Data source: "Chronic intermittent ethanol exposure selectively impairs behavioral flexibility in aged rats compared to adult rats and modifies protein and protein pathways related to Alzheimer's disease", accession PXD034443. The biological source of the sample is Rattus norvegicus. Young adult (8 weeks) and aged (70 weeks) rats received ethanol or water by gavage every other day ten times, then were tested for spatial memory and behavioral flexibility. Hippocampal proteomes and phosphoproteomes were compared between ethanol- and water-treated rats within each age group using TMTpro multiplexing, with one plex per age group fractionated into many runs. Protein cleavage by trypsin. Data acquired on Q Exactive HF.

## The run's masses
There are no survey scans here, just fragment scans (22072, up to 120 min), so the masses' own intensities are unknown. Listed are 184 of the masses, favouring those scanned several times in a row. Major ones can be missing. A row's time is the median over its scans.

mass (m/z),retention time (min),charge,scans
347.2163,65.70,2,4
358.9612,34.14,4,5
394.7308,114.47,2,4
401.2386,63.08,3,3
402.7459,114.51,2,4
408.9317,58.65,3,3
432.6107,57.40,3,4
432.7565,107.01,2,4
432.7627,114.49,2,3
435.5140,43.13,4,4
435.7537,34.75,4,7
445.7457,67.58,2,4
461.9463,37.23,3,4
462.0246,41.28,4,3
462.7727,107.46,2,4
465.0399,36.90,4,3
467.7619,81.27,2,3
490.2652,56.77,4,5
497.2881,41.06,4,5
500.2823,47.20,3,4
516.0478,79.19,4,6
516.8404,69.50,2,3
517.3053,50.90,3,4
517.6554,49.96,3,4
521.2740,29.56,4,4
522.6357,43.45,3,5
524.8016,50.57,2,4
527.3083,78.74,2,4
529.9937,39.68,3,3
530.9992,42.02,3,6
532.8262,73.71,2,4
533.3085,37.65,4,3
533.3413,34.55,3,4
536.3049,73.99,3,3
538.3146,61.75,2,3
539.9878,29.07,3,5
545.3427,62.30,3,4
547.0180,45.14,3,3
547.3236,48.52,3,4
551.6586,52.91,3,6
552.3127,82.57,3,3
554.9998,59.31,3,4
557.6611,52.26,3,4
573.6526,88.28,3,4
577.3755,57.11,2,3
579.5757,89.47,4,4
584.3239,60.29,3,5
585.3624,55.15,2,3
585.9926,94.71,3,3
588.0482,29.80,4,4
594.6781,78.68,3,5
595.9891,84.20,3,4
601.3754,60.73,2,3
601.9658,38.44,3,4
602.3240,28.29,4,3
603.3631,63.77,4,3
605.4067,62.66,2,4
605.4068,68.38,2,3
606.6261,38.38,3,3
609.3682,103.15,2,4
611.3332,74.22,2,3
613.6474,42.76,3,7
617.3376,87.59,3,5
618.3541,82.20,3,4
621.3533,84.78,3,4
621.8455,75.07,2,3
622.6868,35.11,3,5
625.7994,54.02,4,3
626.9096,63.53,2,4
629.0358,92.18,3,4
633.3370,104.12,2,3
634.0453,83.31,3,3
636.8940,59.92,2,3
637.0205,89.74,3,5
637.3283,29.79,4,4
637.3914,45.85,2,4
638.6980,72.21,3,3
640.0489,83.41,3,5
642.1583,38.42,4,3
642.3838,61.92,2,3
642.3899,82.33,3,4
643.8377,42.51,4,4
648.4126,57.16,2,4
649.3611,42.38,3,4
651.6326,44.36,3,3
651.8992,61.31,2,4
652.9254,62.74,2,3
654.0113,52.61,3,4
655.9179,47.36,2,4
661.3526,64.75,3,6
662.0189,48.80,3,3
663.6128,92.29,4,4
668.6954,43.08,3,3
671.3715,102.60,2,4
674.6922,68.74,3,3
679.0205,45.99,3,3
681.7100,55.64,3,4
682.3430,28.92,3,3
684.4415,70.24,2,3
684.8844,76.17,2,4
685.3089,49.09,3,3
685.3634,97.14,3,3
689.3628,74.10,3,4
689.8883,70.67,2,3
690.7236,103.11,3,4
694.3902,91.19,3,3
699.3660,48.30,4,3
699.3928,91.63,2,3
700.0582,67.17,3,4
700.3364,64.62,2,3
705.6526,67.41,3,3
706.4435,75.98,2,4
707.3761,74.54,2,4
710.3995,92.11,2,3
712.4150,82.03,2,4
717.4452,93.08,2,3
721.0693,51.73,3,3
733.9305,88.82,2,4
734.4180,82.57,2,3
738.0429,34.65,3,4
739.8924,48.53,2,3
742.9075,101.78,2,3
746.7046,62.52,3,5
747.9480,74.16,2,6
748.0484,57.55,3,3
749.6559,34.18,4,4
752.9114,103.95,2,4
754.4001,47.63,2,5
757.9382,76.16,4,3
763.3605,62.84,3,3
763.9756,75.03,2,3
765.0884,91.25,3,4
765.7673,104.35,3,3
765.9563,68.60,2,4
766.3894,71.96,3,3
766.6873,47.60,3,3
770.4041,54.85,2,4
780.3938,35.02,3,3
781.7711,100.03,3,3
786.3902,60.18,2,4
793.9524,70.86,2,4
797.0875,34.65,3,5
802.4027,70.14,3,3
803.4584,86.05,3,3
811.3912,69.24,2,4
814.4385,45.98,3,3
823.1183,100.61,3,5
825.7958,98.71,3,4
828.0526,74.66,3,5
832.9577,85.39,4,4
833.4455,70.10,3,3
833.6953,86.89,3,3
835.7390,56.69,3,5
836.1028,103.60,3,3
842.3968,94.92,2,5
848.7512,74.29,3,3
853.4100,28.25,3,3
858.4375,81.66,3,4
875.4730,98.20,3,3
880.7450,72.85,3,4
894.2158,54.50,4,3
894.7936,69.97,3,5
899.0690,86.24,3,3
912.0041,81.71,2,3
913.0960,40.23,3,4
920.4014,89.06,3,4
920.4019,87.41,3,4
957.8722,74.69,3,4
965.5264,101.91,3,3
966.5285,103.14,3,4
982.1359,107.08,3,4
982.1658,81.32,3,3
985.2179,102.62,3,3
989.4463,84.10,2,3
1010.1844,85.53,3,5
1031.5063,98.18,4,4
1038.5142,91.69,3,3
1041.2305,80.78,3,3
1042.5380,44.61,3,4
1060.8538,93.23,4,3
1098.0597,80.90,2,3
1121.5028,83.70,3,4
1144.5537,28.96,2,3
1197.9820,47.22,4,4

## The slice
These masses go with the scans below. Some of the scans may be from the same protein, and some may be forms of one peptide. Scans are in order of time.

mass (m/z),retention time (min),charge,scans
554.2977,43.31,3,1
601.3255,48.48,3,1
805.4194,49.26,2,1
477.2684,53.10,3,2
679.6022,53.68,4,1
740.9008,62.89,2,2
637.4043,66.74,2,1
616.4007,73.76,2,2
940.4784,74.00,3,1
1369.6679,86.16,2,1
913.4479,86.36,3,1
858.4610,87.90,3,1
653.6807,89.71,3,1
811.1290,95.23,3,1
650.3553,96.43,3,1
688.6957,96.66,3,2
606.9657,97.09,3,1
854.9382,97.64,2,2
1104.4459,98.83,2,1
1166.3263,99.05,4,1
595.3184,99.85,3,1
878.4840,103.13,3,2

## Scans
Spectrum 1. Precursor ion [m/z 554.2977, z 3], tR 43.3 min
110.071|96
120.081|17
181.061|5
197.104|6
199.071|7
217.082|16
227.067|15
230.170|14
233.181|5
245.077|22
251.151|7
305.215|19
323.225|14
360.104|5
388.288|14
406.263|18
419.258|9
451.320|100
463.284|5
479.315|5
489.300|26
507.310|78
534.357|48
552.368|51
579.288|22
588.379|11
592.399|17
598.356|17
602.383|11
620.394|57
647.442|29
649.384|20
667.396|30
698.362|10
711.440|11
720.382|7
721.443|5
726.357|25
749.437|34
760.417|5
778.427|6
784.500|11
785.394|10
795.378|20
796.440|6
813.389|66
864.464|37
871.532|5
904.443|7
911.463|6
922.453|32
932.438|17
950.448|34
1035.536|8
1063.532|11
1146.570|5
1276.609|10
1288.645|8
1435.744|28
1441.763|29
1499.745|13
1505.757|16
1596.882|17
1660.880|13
Fragment annotation: y1 (451.32); y2 (598.36); y3 (711.44); b1 (419.26); b2 (579.29); b3 (726.36); b4 (813.39); b5 (950.45); b6 (1063.53); y2-CH4SO (534.36); y3-CH4SO (647.44); y4-CH4SO (784.50); y5-CH4SO (871.53); b4-H2O (795.38); b5-H2O (932.44); b7-CH4SO (1146.57); a3 (698.36); a4 (785.39); a5 (922.45); a6 (1035.54); precursor (1660.88); imm(H) (110.07); imm(F) (120.08); tag ion (305.22)
Top candidate: (tmtpro)-NC(cam)FSHLM(ox)K(tmtpro)
Match confidence: confident
Competing matches: none found
Source protein: Mannose-6-phosphate isomerase (Mpi, Q68FX1)

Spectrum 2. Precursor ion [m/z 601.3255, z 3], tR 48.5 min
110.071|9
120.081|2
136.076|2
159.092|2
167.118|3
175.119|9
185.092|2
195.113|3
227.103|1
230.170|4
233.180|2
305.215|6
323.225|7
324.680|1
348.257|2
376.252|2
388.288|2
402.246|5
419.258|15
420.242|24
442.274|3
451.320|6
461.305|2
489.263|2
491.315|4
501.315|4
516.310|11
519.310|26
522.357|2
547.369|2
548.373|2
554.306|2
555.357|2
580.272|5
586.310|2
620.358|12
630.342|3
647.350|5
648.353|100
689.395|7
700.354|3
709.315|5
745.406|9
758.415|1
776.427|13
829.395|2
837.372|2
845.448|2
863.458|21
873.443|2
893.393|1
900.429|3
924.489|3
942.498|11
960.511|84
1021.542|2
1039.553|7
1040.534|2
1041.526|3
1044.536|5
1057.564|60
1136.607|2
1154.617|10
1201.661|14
Fragment annotation: y1 (175.12); y4 (402.25); y5 (501.32); y7 (689.40); y8 (776.43); y9 (863.46); y10 (960.51); y11 (1057.56); y12 (1154.62); b1 (420.24); b2 (519.31); b3 (648.35); b4 (745.41); y8-H2O (758.42); y9-H2O (845.45); y10-H2O (942.50); y11-H2O (1039.55); y11-NH3 (1040.53); y12-H2O (1136.61); b3-H2O (630.34); a2 (491.32); a3 (620.36); int(PP-CO) (167.12); int(PS) (185.09); int(PP) (195.11); int(EP) (227.10); tag ion (305.22)
Top candidate: (tmtpro)-DVEPPPSSSTVGAVR
Match confidence: confident
Competing matches: none found
Source protein: PH domain leucine-rich repeat protein phosphatase 1 (Phlpp1, Q9WTR8)

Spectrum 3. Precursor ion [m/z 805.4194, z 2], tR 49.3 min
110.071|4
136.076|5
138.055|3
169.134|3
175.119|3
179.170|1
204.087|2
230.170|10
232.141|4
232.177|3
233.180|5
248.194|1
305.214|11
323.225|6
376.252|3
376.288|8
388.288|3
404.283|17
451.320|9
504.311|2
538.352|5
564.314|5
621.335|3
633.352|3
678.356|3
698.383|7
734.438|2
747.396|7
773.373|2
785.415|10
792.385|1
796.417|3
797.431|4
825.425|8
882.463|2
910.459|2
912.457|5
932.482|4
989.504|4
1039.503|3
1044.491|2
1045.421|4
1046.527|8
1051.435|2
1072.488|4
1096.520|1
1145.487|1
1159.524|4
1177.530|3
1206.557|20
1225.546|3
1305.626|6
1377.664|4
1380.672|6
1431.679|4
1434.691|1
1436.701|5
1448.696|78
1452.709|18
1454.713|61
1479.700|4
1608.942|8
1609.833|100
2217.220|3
Fragment annotation: y1 (451.32); y2 (538.35); y3 (698.38); y4 (785.42); y5 (932.48); y6 (989.50); y7 (1046.53); y8 (1206.56); b1 (404.28); b2 (564.31); b3 (621.34); b4 (678.36); b5 (825.43); b6 (912.46); b7 (1072.49); b8 (1159.52); a1 (376.29); a5 (797.43); a7 (1044.49); precursor-H2O++ (796.42); precursor (1609.83); tag ion (305.21)
Top candidate: (tmtpro)-VC(cam)GGFSC(cam)SK(tmtpro)
Match confidence: confident
Competing matches: none found
Source protein: Tetraspanin-13 (Tspan13, Q5FVL6)

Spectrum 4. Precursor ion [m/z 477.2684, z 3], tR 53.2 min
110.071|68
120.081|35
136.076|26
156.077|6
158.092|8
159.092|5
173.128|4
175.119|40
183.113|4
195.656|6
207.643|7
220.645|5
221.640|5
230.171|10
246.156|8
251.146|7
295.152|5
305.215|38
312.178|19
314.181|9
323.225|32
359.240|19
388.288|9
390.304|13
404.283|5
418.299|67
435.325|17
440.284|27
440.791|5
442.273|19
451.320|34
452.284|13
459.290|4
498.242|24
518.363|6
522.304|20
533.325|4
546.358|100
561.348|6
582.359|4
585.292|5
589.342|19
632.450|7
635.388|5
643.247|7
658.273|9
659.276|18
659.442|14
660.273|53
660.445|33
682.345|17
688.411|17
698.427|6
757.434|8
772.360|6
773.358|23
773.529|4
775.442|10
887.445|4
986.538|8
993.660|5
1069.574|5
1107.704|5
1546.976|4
Fragment annotation: y1 (175.12); y2 (312.18); y4 (498.24); y5 (658.27); b1 (418.30); b2 (546.36); b3 (659.44); y1-NH3 (158.09); y2-NH3 (295.15); a1 (390.30); a2 (518.36); imm(H) (110.07); tag ion (305.22)
Top candidate: (tmtpro)-LQLLC(cam)GEHR
Match confidence: confident
Competing matches: none found
Source protein: Metaxin-1 (Mtx1, A0A0G2JU49)

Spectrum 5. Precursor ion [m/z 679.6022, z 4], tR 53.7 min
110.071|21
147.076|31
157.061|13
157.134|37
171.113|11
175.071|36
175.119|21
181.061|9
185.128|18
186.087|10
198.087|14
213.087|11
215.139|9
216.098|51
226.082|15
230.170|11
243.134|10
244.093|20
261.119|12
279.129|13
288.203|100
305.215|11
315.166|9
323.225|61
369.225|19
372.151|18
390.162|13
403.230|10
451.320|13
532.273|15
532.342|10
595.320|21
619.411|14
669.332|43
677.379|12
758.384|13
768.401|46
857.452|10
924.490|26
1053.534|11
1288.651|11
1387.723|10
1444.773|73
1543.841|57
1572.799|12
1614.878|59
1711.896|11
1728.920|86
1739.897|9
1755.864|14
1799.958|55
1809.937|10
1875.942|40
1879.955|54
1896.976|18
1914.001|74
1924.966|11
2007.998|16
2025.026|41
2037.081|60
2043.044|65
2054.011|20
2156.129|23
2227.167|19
Fragment annotation: y1 (175.12); y2 (288.20); y3 (403.23); y4 (532.27); y5 (669.33); y6 (768.40); y8 (924.49); y9 (1053.53); b11-H2O (1387.72); imm(H) (110.07); tag ion (305.22)
Top candidate: (tmtpro)-SSSQVALENANAVSEGVVHEDLR
Match confidence: probable
Competing matches: none found
Source protein: Nucleolar protein 56 (Nop56, F7FCF9)

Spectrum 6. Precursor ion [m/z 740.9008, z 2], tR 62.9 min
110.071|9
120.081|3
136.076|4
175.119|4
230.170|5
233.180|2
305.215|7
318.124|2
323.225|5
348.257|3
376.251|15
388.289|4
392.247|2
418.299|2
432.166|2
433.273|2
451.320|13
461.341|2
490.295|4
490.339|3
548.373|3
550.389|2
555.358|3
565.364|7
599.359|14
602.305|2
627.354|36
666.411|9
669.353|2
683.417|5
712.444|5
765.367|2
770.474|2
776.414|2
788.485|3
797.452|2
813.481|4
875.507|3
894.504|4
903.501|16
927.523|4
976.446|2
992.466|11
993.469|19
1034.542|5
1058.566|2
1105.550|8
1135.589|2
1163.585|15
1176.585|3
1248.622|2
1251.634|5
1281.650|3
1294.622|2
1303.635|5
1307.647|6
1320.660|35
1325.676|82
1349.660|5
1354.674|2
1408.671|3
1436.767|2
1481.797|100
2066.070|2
Fragment annotation: y1 (175.12); y8 (992.47); y9 (1105.55); b1 (376.25); b5 (788.49); y2-NH3 (318.12); y3-NH3 (432.17); b5-H2O (770.47); a1 (348.26); a2 (461.34); tag ion (305.22)
Top candidate: (tmtpro)-AIPTTIMNC(cam)R
Match confidence: probable
Competing matches: none found
Source protein: PH domain leucine-rich repeat protein phosphatase 1 (Phlpp1, Q9WTR8)

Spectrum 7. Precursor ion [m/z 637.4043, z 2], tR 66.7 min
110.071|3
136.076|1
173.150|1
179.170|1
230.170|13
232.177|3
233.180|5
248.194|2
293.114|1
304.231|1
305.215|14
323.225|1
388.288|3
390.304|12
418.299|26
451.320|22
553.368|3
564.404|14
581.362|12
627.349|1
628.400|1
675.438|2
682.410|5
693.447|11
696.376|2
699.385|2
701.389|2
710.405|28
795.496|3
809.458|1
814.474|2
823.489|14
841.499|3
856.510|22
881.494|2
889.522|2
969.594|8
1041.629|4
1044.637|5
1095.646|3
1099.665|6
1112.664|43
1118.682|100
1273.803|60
Fragment annotation: no ion series assigned
Top candidate: not identified

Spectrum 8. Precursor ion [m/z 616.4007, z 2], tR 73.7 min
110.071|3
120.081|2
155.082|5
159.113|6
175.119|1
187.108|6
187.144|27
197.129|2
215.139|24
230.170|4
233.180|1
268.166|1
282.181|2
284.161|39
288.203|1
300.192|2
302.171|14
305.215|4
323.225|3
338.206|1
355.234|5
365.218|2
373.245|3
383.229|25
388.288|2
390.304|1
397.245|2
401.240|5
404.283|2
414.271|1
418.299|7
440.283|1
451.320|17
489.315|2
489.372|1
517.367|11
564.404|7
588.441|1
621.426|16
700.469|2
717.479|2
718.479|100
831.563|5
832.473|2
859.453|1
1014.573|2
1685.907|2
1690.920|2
Fragment annotation: y1 (451.32); y2 (564.40); y3 (621.43); y4 (718.48); y5 (831.56); b2 (215.14); b3 (302.17); b4 (401.24); y4-H2O (700.47); b2-H2O (197.13); b3-H2O (284.16); b4-H2O (383.23); a2 (187.14); a4 (373.25); int(PG) (155.08); int(SV-CO) (159.11); int(SV) (187.11); int(IPG) (268.17); int(ISV-H2O) (282.18); int(ISV) (300.19); int(SVIP) (397.25); tag ion (305.22)
Top candidate: TISVIPGLK(tmtpro)
Match confidence: confident
Competing matches: none found
Source protein: Sodium channel protein type 3 subunit alpha (Scn3a, P08104) (or a close relative)

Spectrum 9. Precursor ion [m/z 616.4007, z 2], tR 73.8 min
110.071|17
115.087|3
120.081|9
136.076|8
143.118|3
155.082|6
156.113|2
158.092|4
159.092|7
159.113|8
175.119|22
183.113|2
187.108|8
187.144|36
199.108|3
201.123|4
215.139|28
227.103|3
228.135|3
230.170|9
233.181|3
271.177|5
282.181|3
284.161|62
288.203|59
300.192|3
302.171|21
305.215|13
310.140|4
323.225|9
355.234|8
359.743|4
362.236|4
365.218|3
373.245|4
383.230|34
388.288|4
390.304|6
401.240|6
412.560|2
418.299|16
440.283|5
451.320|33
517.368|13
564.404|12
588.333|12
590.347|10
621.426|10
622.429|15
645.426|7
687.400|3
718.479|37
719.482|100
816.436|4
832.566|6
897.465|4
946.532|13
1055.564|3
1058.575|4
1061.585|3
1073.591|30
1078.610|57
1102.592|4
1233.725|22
Same precursor as scan 8 and at about the same time. Shared peaks include that scan's b2, b3, b4, y1, y2, y3 and y4.
Fragment annotation: y1 (451.32); y2 (564.40); y3 (621.43); y4 (718.48); y4++ (359.74); b2 (215.14); b3 (302.17); b4 (401.24); b3-H2O (284.16); b4-H2O (383.23); a2 (187.14); a4 (373.25); int(ISV-H2O) (282.18); int(ISV) (300.19); tag ion (305.22)
Top candidate: TISVIPGLK(tmtpro)
Match confidence: confident
Competing matches: none found
Source protein: Sodium channel protein type 3 subunit alpha (Scn3a, P08104) (or a close relative)

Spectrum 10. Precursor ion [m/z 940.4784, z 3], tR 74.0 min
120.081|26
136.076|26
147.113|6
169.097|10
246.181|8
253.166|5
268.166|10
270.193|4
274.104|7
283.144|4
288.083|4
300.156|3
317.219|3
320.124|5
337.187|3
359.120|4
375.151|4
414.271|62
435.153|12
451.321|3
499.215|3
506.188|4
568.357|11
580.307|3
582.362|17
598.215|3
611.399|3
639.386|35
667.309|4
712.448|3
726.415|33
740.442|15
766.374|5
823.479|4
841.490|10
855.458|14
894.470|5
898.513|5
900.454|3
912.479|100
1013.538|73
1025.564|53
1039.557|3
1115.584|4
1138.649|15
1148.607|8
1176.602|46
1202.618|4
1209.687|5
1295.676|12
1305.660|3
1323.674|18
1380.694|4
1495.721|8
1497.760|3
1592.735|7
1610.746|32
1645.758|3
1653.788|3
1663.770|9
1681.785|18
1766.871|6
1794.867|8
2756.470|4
Fragment annotation: no ion series assigned
Top candidate: unidentified

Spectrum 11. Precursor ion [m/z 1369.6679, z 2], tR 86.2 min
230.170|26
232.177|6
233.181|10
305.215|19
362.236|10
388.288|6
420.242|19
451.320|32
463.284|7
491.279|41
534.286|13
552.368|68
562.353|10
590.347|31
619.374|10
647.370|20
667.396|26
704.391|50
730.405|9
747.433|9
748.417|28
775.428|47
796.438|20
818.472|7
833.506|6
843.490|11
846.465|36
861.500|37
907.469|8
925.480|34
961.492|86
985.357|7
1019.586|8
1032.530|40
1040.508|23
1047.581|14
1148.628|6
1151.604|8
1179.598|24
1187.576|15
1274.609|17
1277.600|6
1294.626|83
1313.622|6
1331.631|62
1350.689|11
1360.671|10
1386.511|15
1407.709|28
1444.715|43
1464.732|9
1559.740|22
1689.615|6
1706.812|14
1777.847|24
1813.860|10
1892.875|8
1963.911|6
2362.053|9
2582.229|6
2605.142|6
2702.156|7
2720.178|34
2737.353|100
Fragment annotation: y1 (451.32); y2 (552.37); y3 (667.40); y4 (796.44); y5 (925.48); y6 (1040.51); y7 (1187.58); y8 (1274.61); y9 (1331.63); y10 (1444.72); y11 (1559.74); y12 (1706.81); y13 (1777.85); y14 (1892.88); y15 (1963.91); b1 (362.24); b2 (491.28); b3 (590.35); b4 (704.39); b5 (775.43); b6 (846.47); b7 (961.49); b8 (1032.53); b9 (1179.60); b10 (1294.63); b11 (1407.71); b12 (1464.73); b15 (1813.86); y5-H2O (907.47); y9-H2O (1313.62); b10-NH3 (1277.60); a2 (463.28); a3 (562.35); a5 (747.43); a6 (818.47); a9 (1151.60); precursor-H2O++ (1360.67); tag ion (305.22)
Top candidate: (tmtpro)-GEVNAADAFDIGSFDEEDTK(tmtpro)
Match confidence: confident
Competing matches: none found
Source protein: G protein-coupled receptor kinase (rCG_21634, A6J244) (or a close relative)

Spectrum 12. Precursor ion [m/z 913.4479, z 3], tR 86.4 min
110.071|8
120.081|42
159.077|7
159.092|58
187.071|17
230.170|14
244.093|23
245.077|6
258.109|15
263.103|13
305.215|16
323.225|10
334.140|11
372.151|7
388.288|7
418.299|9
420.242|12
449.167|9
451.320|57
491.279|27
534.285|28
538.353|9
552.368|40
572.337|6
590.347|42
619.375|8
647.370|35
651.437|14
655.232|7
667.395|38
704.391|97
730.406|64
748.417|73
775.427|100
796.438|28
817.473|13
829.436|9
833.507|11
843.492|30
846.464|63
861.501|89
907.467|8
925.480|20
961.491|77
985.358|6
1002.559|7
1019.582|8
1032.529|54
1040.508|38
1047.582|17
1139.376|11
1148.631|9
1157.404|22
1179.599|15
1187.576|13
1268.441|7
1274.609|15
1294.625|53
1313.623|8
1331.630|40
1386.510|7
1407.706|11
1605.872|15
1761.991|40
The same neutral mass as scan 11, in a different charge state and at about the same time. Shared peaks include scan 11's y2, y3, y4, y5, y6, y7, y8 and y9.
Fragment annotation: y1 (451.32); y2 (552.37); y3 (667.40); y4 (796.44); y5 (925.48); y6 (1040.51); y7 (1187.58); y8 (1274.61); y9 (1331.63); b2 (491.28); b3 (590.35); b4 (704.39); b5 (775.43); b6 (846.46); b7 (961.49); b8 (1032.53); b9 (1179.60); b10 (1294.63); b11 (1407.71); y5-H2O (907.47); y9-H2O (1313.62); b3-H2O (572.34); b6-NH3 (829.44); int(AD-CO) (159.08); int(AD) (187.07); int(DE) (245.08); int(AAD) (258.11); int(FD) (263.10); int(DAF) (334.14); int(NAAD) (372.15); int(DAFD) (449.17); imm(F) (120.08); tag ion (305.22)
Top candidate: (tmtpro)-GEVNAADAFDIGSFDEEDTK(tmtpro)
Match confidence: confident
Competing matches: none found
Source protein: G protein-coupled receptor kinase (rCG_21634, A6J244) (or a close relative)

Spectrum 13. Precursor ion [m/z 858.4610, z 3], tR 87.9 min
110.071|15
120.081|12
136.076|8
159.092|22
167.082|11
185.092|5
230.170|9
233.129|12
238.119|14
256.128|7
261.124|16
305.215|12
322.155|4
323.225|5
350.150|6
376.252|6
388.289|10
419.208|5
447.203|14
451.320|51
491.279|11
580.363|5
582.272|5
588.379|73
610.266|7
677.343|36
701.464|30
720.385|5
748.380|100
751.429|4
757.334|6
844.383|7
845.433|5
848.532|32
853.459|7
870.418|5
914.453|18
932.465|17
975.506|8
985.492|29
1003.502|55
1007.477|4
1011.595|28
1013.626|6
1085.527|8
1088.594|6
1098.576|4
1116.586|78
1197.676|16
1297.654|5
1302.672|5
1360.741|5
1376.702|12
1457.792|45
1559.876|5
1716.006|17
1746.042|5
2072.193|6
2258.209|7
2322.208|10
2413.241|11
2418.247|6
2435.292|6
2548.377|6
Fragment annotation: y1 (451.32); y2 (588.38); y3 (701.46); y4 (848.53); y5 (1011.60); y6 (1197.68); y7 (1360.74); y8 (1457.79); b1 (376.25); b2 (491.28); b4 (677.34); b5 (748.38); b6 (845.43); b7 (932.47); b8 (1003.50); b9 (1116.59); b11 (1376.70); b7-H2O (914.45); b8-H2O (985.49); b9-H2O (1098.58); a5 (720.39); a8 (975.51); a9 (1088.59); int(PS-H2O) (167.08); int(PS) (185.09); int(PY-CO) (233.13); int(APS-H2O) (238.12); int(APS) (256.13); int(PY) (261.12); int(YW-CO) (322.16); int(YW) (350.15); int(PYW) (447.20); int(PYWY) (610.27); int(PYWYF) (757.33); int(PYWYFL) (870.42); imm(H) (110.07); imm(F) (120.08); imm(Y) (136.08); imm(W) (159.09); tag ion (305.22)
Top candidate: (tmtpro)-ADGEAPSALPYWYFLHK(tmtpro)
Match confidence: confident
Competing matches: none found
Source protein: Isoform 2 of Elongation factor 1-delta (Eef1d, Q68FR9-2) (or a close relative)

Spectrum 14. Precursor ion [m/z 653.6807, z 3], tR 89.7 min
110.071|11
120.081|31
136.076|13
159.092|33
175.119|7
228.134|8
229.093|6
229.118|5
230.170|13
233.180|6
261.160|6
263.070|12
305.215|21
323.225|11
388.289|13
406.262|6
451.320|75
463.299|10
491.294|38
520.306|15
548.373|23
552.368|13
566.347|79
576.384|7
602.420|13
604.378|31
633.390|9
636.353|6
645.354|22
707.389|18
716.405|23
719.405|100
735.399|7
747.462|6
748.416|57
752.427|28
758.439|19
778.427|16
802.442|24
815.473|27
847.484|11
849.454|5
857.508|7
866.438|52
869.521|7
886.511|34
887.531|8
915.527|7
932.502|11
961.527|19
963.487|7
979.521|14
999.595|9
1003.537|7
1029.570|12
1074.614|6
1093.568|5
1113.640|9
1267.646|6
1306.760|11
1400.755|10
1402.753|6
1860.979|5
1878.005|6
Fragment annotation: y1 (451.32); y2 (566.35); y3 (752.43); b1 (491.29); b2 (604.38); b3 (719.41); b4 (866.44); b5 (979.52); b6 (1093.57); y3-NH3 (735.40); y5-NH3 (963.49); b4-CH4SO (802.44); b5-CH4SO (915.53); b6-CH4SO (1029.57); a1 (463.30); a2 (576.38); int(LN) (228.13); int(NN) (229.09); int(LD) (229.12); int(DM(ox)) (263.07); imm(W) (159.09); tag ion (305.22)
Top candidate: (tmtpro)-WLDM(ox)LNNWDK(tmtpro)
Match confidence: confident
Competing matches: none found
Source protein: Potential RabGAP (Tbc1d10a, Q566D9)

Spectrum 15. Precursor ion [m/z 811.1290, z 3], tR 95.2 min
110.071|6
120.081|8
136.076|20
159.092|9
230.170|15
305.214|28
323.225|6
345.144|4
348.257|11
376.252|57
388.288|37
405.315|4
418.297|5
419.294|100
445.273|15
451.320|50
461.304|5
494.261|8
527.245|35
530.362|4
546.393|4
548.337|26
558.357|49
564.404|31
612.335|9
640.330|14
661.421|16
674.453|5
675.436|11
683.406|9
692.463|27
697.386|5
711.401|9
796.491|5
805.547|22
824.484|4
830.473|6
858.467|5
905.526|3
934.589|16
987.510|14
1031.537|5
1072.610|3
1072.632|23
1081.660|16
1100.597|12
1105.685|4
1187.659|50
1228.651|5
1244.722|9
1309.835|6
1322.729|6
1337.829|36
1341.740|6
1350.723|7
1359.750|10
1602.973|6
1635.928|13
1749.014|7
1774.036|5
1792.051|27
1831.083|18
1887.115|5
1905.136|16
Fragment annotation: y1 (451.32); y2 (564.40); y3 (692.46); y4 (805.55); y5 (934.59); y6 (1081.66); y7 (1244.72); y8 (1359.75); y9 (1792.05); y10 (1905.14); b1 (376.25); b2 (527.25); b3 (640.33); b4 (1072.63); b5 (1187.66); b6 (1350.72); y2-H2O (546.39); y3-H2O (674.45); y3-NH3 (675.44); y8-H2O (1341.74); y9-H2O (1774.04); y10-H2O (1887.12); a1 (348.26); a3 (612.34); a6 (1322.73); int(K(tmtpro)D) (548.34); int(LK(tmtpro)D) (661.42); int(C(triox)LK(tmtpro)) (697.39); int(K(tmtpro)DY) (711.40); int(LK(tmtpro)DY) (824.48); int(K(tmtpro)DYF) (858.47); imm(F) (120.08); imm(Y) (136.08); tag ion (305.21)
Top candidate: (tmtpro)-AC(triox)LK(tmtpro)DYFEIQIK(tmtpro)
Match confidence: probable
Competing matches: none found
Source protein: E3 ubiquitin-protein ligase RNF14 (Rnf14, A6J3G1)

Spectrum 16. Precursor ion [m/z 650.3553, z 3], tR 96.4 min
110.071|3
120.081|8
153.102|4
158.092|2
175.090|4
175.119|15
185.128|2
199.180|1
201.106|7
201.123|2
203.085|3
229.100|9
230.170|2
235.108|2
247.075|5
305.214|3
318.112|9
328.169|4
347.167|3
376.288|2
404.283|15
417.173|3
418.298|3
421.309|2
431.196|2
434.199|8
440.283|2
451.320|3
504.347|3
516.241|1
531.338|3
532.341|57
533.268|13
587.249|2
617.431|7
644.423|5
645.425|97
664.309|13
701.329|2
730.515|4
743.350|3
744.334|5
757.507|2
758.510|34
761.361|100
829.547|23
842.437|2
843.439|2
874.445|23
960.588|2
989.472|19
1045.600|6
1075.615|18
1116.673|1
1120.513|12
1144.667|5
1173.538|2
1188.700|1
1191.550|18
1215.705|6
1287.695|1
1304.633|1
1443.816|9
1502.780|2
Fragment annotation: y1 (175.12); y3 (347.17); y4 (434.20); y5 (533.27); y6 (664.31); y7 (761.36); y8 (874.45); y9 (989.47); y10 (1120.51); y11 (1191.55); y12 (1304.63); b1 (404.28); b2 (532.34); b3 (645.43); b4 (758.51); b5 (829.55); b6 (960.59); b7 (1075.62); b8 (1188.70); y1-NH3 (158.09); y4-NH3 (417.17); y5-NH3 (516.24); y7-H2O (743.35); y7-NH3 (744.33); y11-H2O (1173.54); a1 (376.29); a2 (504.35); a3 (617.43); a4 (730.52); int(AM-CO) (175.09); int(IA) (185.13); int(PM-CO) (201.11); int(AM) (203.09); int(PM) (229.10); int(MD) (247.08); int(AMD) (318.11); int(PMV) (328.17); int(IAMD) (431.20); int(PMVSGD) (587.25); tag ion (305.21)
Top candidate: (tmtpro)-VQLIAMDLPMVSGDR
Match confidence: confident
Competing matches: none found
Source protein: Sodium channel protein type 3 subunit alpha (Scn3a, P08104) (or a close relative)

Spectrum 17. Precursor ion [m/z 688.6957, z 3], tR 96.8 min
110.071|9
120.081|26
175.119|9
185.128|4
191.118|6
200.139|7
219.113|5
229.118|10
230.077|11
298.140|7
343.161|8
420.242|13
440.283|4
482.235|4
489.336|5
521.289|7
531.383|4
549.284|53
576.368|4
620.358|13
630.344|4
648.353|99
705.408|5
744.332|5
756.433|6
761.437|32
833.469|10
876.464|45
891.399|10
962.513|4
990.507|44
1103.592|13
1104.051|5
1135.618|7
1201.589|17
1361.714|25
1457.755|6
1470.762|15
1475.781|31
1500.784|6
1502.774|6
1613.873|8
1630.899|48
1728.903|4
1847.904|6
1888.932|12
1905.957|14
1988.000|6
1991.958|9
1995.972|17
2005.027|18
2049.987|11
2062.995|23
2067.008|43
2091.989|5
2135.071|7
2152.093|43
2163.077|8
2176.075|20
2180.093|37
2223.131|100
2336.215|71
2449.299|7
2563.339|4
Fragment annotation: y1 (175.12); y4 (482.24); y6 (744.33); y7 (891.40); b2 (489.34); b3 (576.37); b4 (705.41); b5 (833.47); imm(F) (120.08)
Top candidate: (tmtpro)-ALSEQINIFFDYSGR
Match confidence: probable
Competing matches: none found
Source protein: Cytoplasmic dynein 1 intermediate chain 2 (Dync1i2, Q62871)

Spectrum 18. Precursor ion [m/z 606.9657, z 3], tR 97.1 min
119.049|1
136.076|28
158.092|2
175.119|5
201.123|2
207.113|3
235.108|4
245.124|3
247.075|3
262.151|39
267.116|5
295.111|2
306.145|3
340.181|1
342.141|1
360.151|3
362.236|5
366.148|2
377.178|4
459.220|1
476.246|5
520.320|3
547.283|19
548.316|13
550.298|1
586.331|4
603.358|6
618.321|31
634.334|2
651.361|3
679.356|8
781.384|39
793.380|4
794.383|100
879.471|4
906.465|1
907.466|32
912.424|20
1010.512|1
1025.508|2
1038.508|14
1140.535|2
Fragment annotation: y1 (175.12); y2 (262.15); y3 (377.18); y4 (476.25); y5 (547.28); y6 (618.32); y7 (781.38); y8 (912.42); y9 (1025.51); y10 (1140.54); b1 (362.24); b2 (548.32); b3 (679.36); b4 (794.38); b5 (907.47); b6 (1038.51); y1-NH3 (158.09); y2-NH3 (245.12); y3-NH3 (360.15); y4-NH3 (459.22); a2 (520.32); a3 (651.36); a5 (879.47); a6 (1010.51); int(YA-CO) (207.11); int(YA) (235.11); int(MD) (247.08); int(MY-CO) (267.12); int(MY) (295.11); int(YAA) (306.15); int(MYA) (366.15); imm(Y) (136.08)
Top candidate: (tmtpro)-GWMDIMYAAVDSR
Match confidence: confident
Competing matches: none found
Source protein: Sodium channel protein type 3 subunit alpha (Scn3a, P08104) (or a close relative)

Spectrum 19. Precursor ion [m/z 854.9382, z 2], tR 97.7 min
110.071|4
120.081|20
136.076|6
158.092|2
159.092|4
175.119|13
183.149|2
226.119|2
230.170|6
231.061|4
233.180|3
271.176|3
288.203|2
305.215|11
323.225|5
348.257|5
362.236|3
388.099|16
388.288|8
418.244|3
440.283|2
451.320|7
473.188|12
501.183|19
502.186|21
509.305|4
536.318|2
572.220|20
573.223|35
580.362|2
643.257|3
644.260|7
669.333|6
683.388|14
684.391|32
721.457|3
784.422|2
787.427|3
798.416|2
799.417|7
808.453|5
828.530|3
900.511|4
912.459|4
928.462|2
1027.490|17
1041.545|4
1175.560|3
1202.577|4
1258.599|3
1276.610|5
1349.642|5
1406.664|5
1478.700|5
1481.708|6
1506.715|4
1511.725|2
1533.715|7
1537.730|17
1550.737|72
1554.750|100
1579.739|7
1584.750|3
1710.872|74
Fragment annotation: y1 (175.12); y2 (288.20); y4 (536.32); y5 (683.39); y6 (798.42); b1 (362.24); b2 (509.31); b3 (669.33); y1-NH3 (158.09); y2-NH3 (271.18); y3-NH3 (418.24); imm(F) (120.08); tag ion (305.22)
Top candidate: (tmtpro)-GFC(cam)LEDFTFLR
Match confidence: probable
Competing matches: none found
Source protein: Sodium channel protein type 3 subunit alpha (Scn3a, P08104) (or a close relative)

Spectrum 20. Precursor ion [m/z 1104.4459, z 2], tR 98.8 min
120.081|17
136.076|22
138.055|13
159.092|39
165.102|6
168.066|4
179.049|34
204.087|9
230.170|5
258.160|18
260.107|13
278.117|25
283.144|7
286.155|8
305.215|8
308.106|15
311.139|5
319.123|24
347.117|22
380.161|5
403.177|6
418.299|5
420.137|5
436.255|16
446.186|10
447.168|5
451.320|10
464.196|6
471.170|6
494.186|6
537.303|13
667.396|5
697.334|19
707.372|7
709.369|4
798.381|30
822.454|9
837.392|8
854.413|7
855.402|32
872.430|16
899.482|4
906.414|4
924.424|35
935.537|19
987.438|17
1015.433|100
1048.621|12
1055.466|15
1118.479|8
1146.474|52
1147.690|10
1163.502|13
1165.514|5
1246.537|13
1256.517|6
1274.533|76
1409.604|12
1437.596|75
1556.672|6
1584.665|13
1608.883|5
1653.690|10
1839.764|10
Fragment annotation: y1 (179.05); y2 (278.12); y3 (464.20); b1 (436.26); b2 (537.30); b3 (697.33); b4 (798.38); b5 (855.40); b6 (1015.43); b7 (1146.47); b8 (1274.53); b9 (1437.60); b10 (1584.67); y2-H2O (260.11); y3-H2O (446.19); b5-H2O (837.39); b8-H2O (1256.52); a6 (987.44); a7 (1118.48); a8 (1246.54); a9 (1409.60); a10 (1556.67); int(WV-CO) (258.16); int(YF-CO) (283.14); int(WV) (286.16); int(FC(cam)) (308.11); int(YF) (311.14); int(C(cam)W-CO) (319.12); int(C(cam)W) (347.12); int(C(cam)MQ) (420.14); int(YFC(cam)) (471.17); int(FC(cam)W) (494.19); imm(F) (120.08); imm(Y) (136.08); imm(W) (159.09); tag ion (305.22)
Top candidate: (tmtpro)-MTC(cam)TGC(cam)MQYFC(cam)WVC(cam)
Match confidence: confident
Competing matches: none found
Source protein: E3 ubiquitin-protein ligase RNF14 (Rnf14, A6J3G1)

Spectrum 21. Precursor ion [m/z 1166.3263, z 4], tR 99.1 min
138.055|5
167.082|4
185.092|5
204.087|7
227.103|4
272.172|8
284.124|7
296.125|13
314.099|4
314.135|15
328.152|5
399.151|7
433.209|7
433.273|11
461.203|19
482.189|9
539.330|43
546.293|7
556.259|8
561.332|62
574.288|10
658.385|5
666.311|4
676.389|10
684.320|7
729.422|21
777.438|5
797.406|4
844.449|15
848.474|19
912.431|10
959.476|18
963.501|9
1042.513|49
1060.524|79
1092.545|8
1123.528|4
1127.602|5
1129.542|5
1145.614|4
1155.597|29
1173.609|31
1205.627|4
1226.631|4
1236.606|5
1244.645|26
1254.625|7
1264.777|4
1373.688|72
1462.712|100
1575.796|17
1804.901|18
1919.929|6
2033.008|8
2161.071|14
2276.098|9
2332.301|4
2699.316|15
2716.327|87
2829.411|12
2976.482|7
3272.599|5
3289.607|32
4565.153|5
Fragment annotation: y2 (272.17); y5 (539.33); y6 (676.39); y7 (777.44); y8 (848.47); y9 (963.50); y10 (1092.55); y11 (1205.63); y13 (1462.71); y14 (1575.80); y16 (1804.90); y17 (1919.93); y18 (2033.01); y20 (2161.07); y21 (2276.10); y25 (2716.33); y26 (2829.41); y27 (2976.48); y30 (3289.61); b1 (433.27); b2 (561.33); b3 (658.39); b4 (729.42); b5 (844.45); b6 (959.48); b7 (1060.52); b8 (1173.61); b9 (1244.65); b10 (1373.69); y21-H2O++ (1129.54); y23-H2O++ (1236.61); y25-NH3 (2699.32); y30-NH3 (3272.60); b7-H2O (1042.51); b8-H2O (1155.60); b9-H2O (1226.63); a8 (1145.61); int(PS-H2O) (167.08); int(PS) (185.09); int(EP) (227.10); int(PAD) (284.12); int(EPS-H2O) (296.13); int(EPS) (314.14); int(PET) (328.15); int(PADD) (399.15); int(PSEF) (461.20); int(PETLD) (556.26); int(PSEFL) (574.29)
Top candidate: (tmtpro)-QQPADDTIAEPSEFLPETLDGALDTQLPC(cam)LEDATHPGLPR
Match confidence: confident
Competing matches: none found
Source protein: protein-serine/threonine phosphatase (Ssh1, A0A8I6B0P9)

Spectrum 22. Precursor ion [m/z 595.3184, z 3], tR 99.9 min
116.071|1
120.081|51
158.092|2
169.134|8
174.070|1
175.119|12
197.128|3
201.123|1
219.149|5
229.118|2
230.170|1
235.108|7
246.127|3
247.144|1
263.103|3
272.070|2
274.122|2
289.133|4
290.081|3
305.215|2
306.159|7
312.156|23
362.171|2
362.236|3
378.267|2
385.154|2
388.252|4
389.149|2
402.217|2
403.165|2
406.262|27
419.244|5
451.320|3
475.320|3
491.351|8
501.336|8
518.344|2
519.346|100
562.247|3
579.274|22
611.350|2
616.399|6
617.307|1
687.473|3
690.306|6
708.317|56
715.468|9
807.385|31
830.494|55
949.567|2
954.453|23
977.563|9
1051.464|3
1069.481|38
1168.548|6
Fragment annotation: y1 (175.12); y2 (306.16); y3 (419.24); y4 (579.27); y5 (708.32); y6 (807.39); y7 (954.45); y8 (1069.48); y9 (1168.55); b1 (406.26); b2 (519.35); b3 (616.40); b4 (715.47); b5 (830.49); b6 (977.56); y1-NH3 (158.09); y2-NH3 (289.13); y3-NH3 (402.22); y4-NH3 (562.25); y5-H2O (690.31); y8-H2O (1051.46); b2-H2O (501.34); a1 (378.27); a2 (491.35); a4 (687.47); a6 (949.57); int(PV-CO) (169.13); int(PV) (197.13); int(VE-CO) (201.12); int(FV-CO) (219.15); int(VE) (229.12); int(DF-CO) (235.11); int(C(cam)L-CO) (246.13); int(FV) (247.14); int(DF) (263.10); int(EC(cam)-H2O) (272.07); int(C(cam)L) (274.12); int(EC(cam)) (290.08); int(PVD) (312.16); int(VDF) (362.17); int(EC(cam)L-H2O) (385.15); int(VEC(cam)) (389.15); int(EC(cam)L) (403.17); imm(F) (120.08); tag ion (305.22)
Top candidate: (tmtpro)-TLPVDFVEC(cam)LMR
Match confidence: confident
Competing matches: none found
Source protein: Formin-like 2 (Fmnl2, A0ABK0LBX3)

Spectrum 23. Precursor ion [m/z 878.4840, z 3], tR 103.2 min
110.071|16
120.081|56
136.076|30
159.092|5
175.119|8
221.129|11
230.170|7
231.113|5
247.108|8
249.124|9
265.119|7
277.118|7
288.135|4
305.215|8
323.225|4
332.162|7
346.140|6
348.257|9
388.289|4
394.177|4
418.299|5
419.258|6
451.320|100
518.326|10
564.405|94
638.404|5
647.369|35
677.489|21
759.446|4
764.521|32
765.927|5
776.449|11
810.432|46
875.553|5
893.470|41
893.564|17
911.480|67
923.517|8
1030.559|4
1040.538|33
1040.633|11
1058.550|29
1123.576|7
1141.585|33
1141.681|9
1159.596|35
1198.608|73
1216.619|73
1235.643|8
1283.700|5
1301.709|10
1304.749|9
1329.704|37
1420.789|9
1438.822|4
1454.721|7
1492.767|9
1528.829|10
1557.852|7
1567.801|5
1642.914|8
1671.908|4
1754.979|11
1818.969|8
Fragment annotation: y1 (451.32); y2 (564.41); y3 (677.49); y4 (764.52); y5 (893.56); y6 (1040.63); y7 (1141.68); y8 (1304.75); b1 (419.26); b2 (518.33); b3 (647.37); b4 (810.43); b5 (911.48); b6 (1058.55); b7 (1159.60); b8 (1216.62); b9 (1329.70); b10 (1492.77); y5-H2O (875.55); b5-H2O (893.47); b6-H2O (1040.54); b7-H2O (1141.59); b8-H2O (1198.61); a6 (1030.56); a9 (1301.71); int(TF-CO) (221.13); int(TF-H2O) (231.11); int(YT-H2O) (247.11); int(TF) (249.12); int(YT) (265.12); int(FE) (277.12); imm(F) (120.08); imm(Y) (136.08); tag ion (305.22)
Top candidate: (tmtpro)-NVEYTFTGIYTFESLIK(tmtpro)
Match confidence: confident
Competing matches: none found
Source protein: Sodium channel protein type 3 subunit alpha (Scn3a, P08104) (or a close relative)

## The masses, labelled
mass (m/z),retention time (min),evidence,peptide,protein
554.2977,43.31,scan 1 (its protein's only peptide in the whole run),(tmtpro)-NC(cam)FSHLM(ox)K(tmtpro),Mpi (rests on one peptide)
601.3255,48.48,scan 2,(tmtpro)-DVEPPPSSSTVGAVR,Phlpp1
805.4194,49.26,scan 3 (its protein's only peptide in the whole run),(tmtpro)-VC(cam)GGFSC(cam)SK(tmtpro),Tspan13 (rests on one peptide)
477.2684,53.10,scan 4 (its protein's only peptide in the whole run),(tmtpro)-LQLLC(cam)GEHR,Mtx1 (rests on one peptide)
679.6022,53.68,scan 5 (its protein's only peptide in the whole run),(tmtpro)-SSSQVALENANAVSEGVVHEDLR,Nop56 (rests on one peptide)
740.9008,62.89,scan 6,(tmtpro)-AIPTTIMNC(cam)R,Phlpp1
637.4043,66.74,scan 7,unassigned,-
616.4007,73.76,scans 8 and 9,TISVIPGLK(tmtpro),Scn3a (or a close relative)
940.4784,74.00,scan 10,unassigned,-
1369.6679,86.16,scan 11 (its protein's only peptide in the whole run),(tmtpro)-GEVNAADAFDIGSFDEEDTK(tmtpro),G protein-coupled receptor kinase (A6J244) (or a close relative) (rests on one peptide)
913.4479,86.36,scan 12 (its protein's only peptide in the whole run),(tmtpro)-GEVNAADAFDIGSFDEEDTK(tmtpro),G protein-coupled receptor kinase (A6J244) (or a close relative) (rests on one peptide)
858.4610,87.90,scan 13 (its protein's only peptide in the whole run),(tmtpro)-ADGEAPSALPYWYFLHK(tmtpro),Eef1d (or a close relative) (rests on one peptide)
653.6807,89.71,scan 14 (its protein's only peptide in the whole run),(tmtpro)-WLDM(ox)LNNWDK(tmtpro),Tbc1d10a (rests on one peptide)
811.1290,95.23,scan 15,(tmtpro)-AC(triox)LK(tmtpro)DYFEIQIK(tmtpro),Rnf14
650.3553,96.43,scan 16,(tmtpro)-VQLIAMDLPMVSGDR,Scn3a (or a close relative)
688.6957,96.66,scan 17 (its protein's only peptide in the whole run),(tmtpro)-ALSEQINIFFDYSGR,Dync1i2 (rests on one peptide)
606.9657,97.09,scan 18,(tmtpro)-GWMDIMYAAVDSR,Scn3a (or a close relative)
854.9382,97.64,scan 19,(tmtpro)-GFC(cam)LEDFTFLR,Scn3a (or a close relative)
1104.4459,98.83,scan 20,(tmtpro)-MTC(cam)TGC(cam)MQYFC(cam)WVC(cam),Rnf14
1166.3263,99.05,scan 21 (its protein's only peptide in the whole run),(tmtpro)-QQPADDTIAEPSEFLPETLDGALDTQLPC(cam)LEDATHPGLPR,Ssh1 (rests on one peptide)
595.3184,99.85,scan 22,(tmtpro)-TLPVDFVEC(cam)LMR,Fmnl2
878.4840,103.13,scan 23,(tmtpro)-NVEYTFTGIYTFESLIK(tmtpro),Scn3a (or a close relative)

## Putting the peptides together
- Scans 2 and 6: 2 peptides of PH domain leucine-rich repeat protein phosphatase 1 (Phlpp1, Q9WTR8). These scans cover residues 246-260 and 1037-1046 of its 1696 residues.
- Scans 8, 9, 16, 18, 19 and 23: 5 peptides of Sodium channel protein type 3 subunit alpha (Scn3a, P08104). These scans cover residues 156-172, 177-187, 226-234, 1369-1381 and 1783-1797 of its 1951 residues. Each could also come from a close relative.
- Scans 15 and 20: 2 peptides of E3 ubiquitin-protein ligase RNF14 (Rnf14, A6J3G1). These scans cover residues 250-261 and 425-438 of its 479 residues.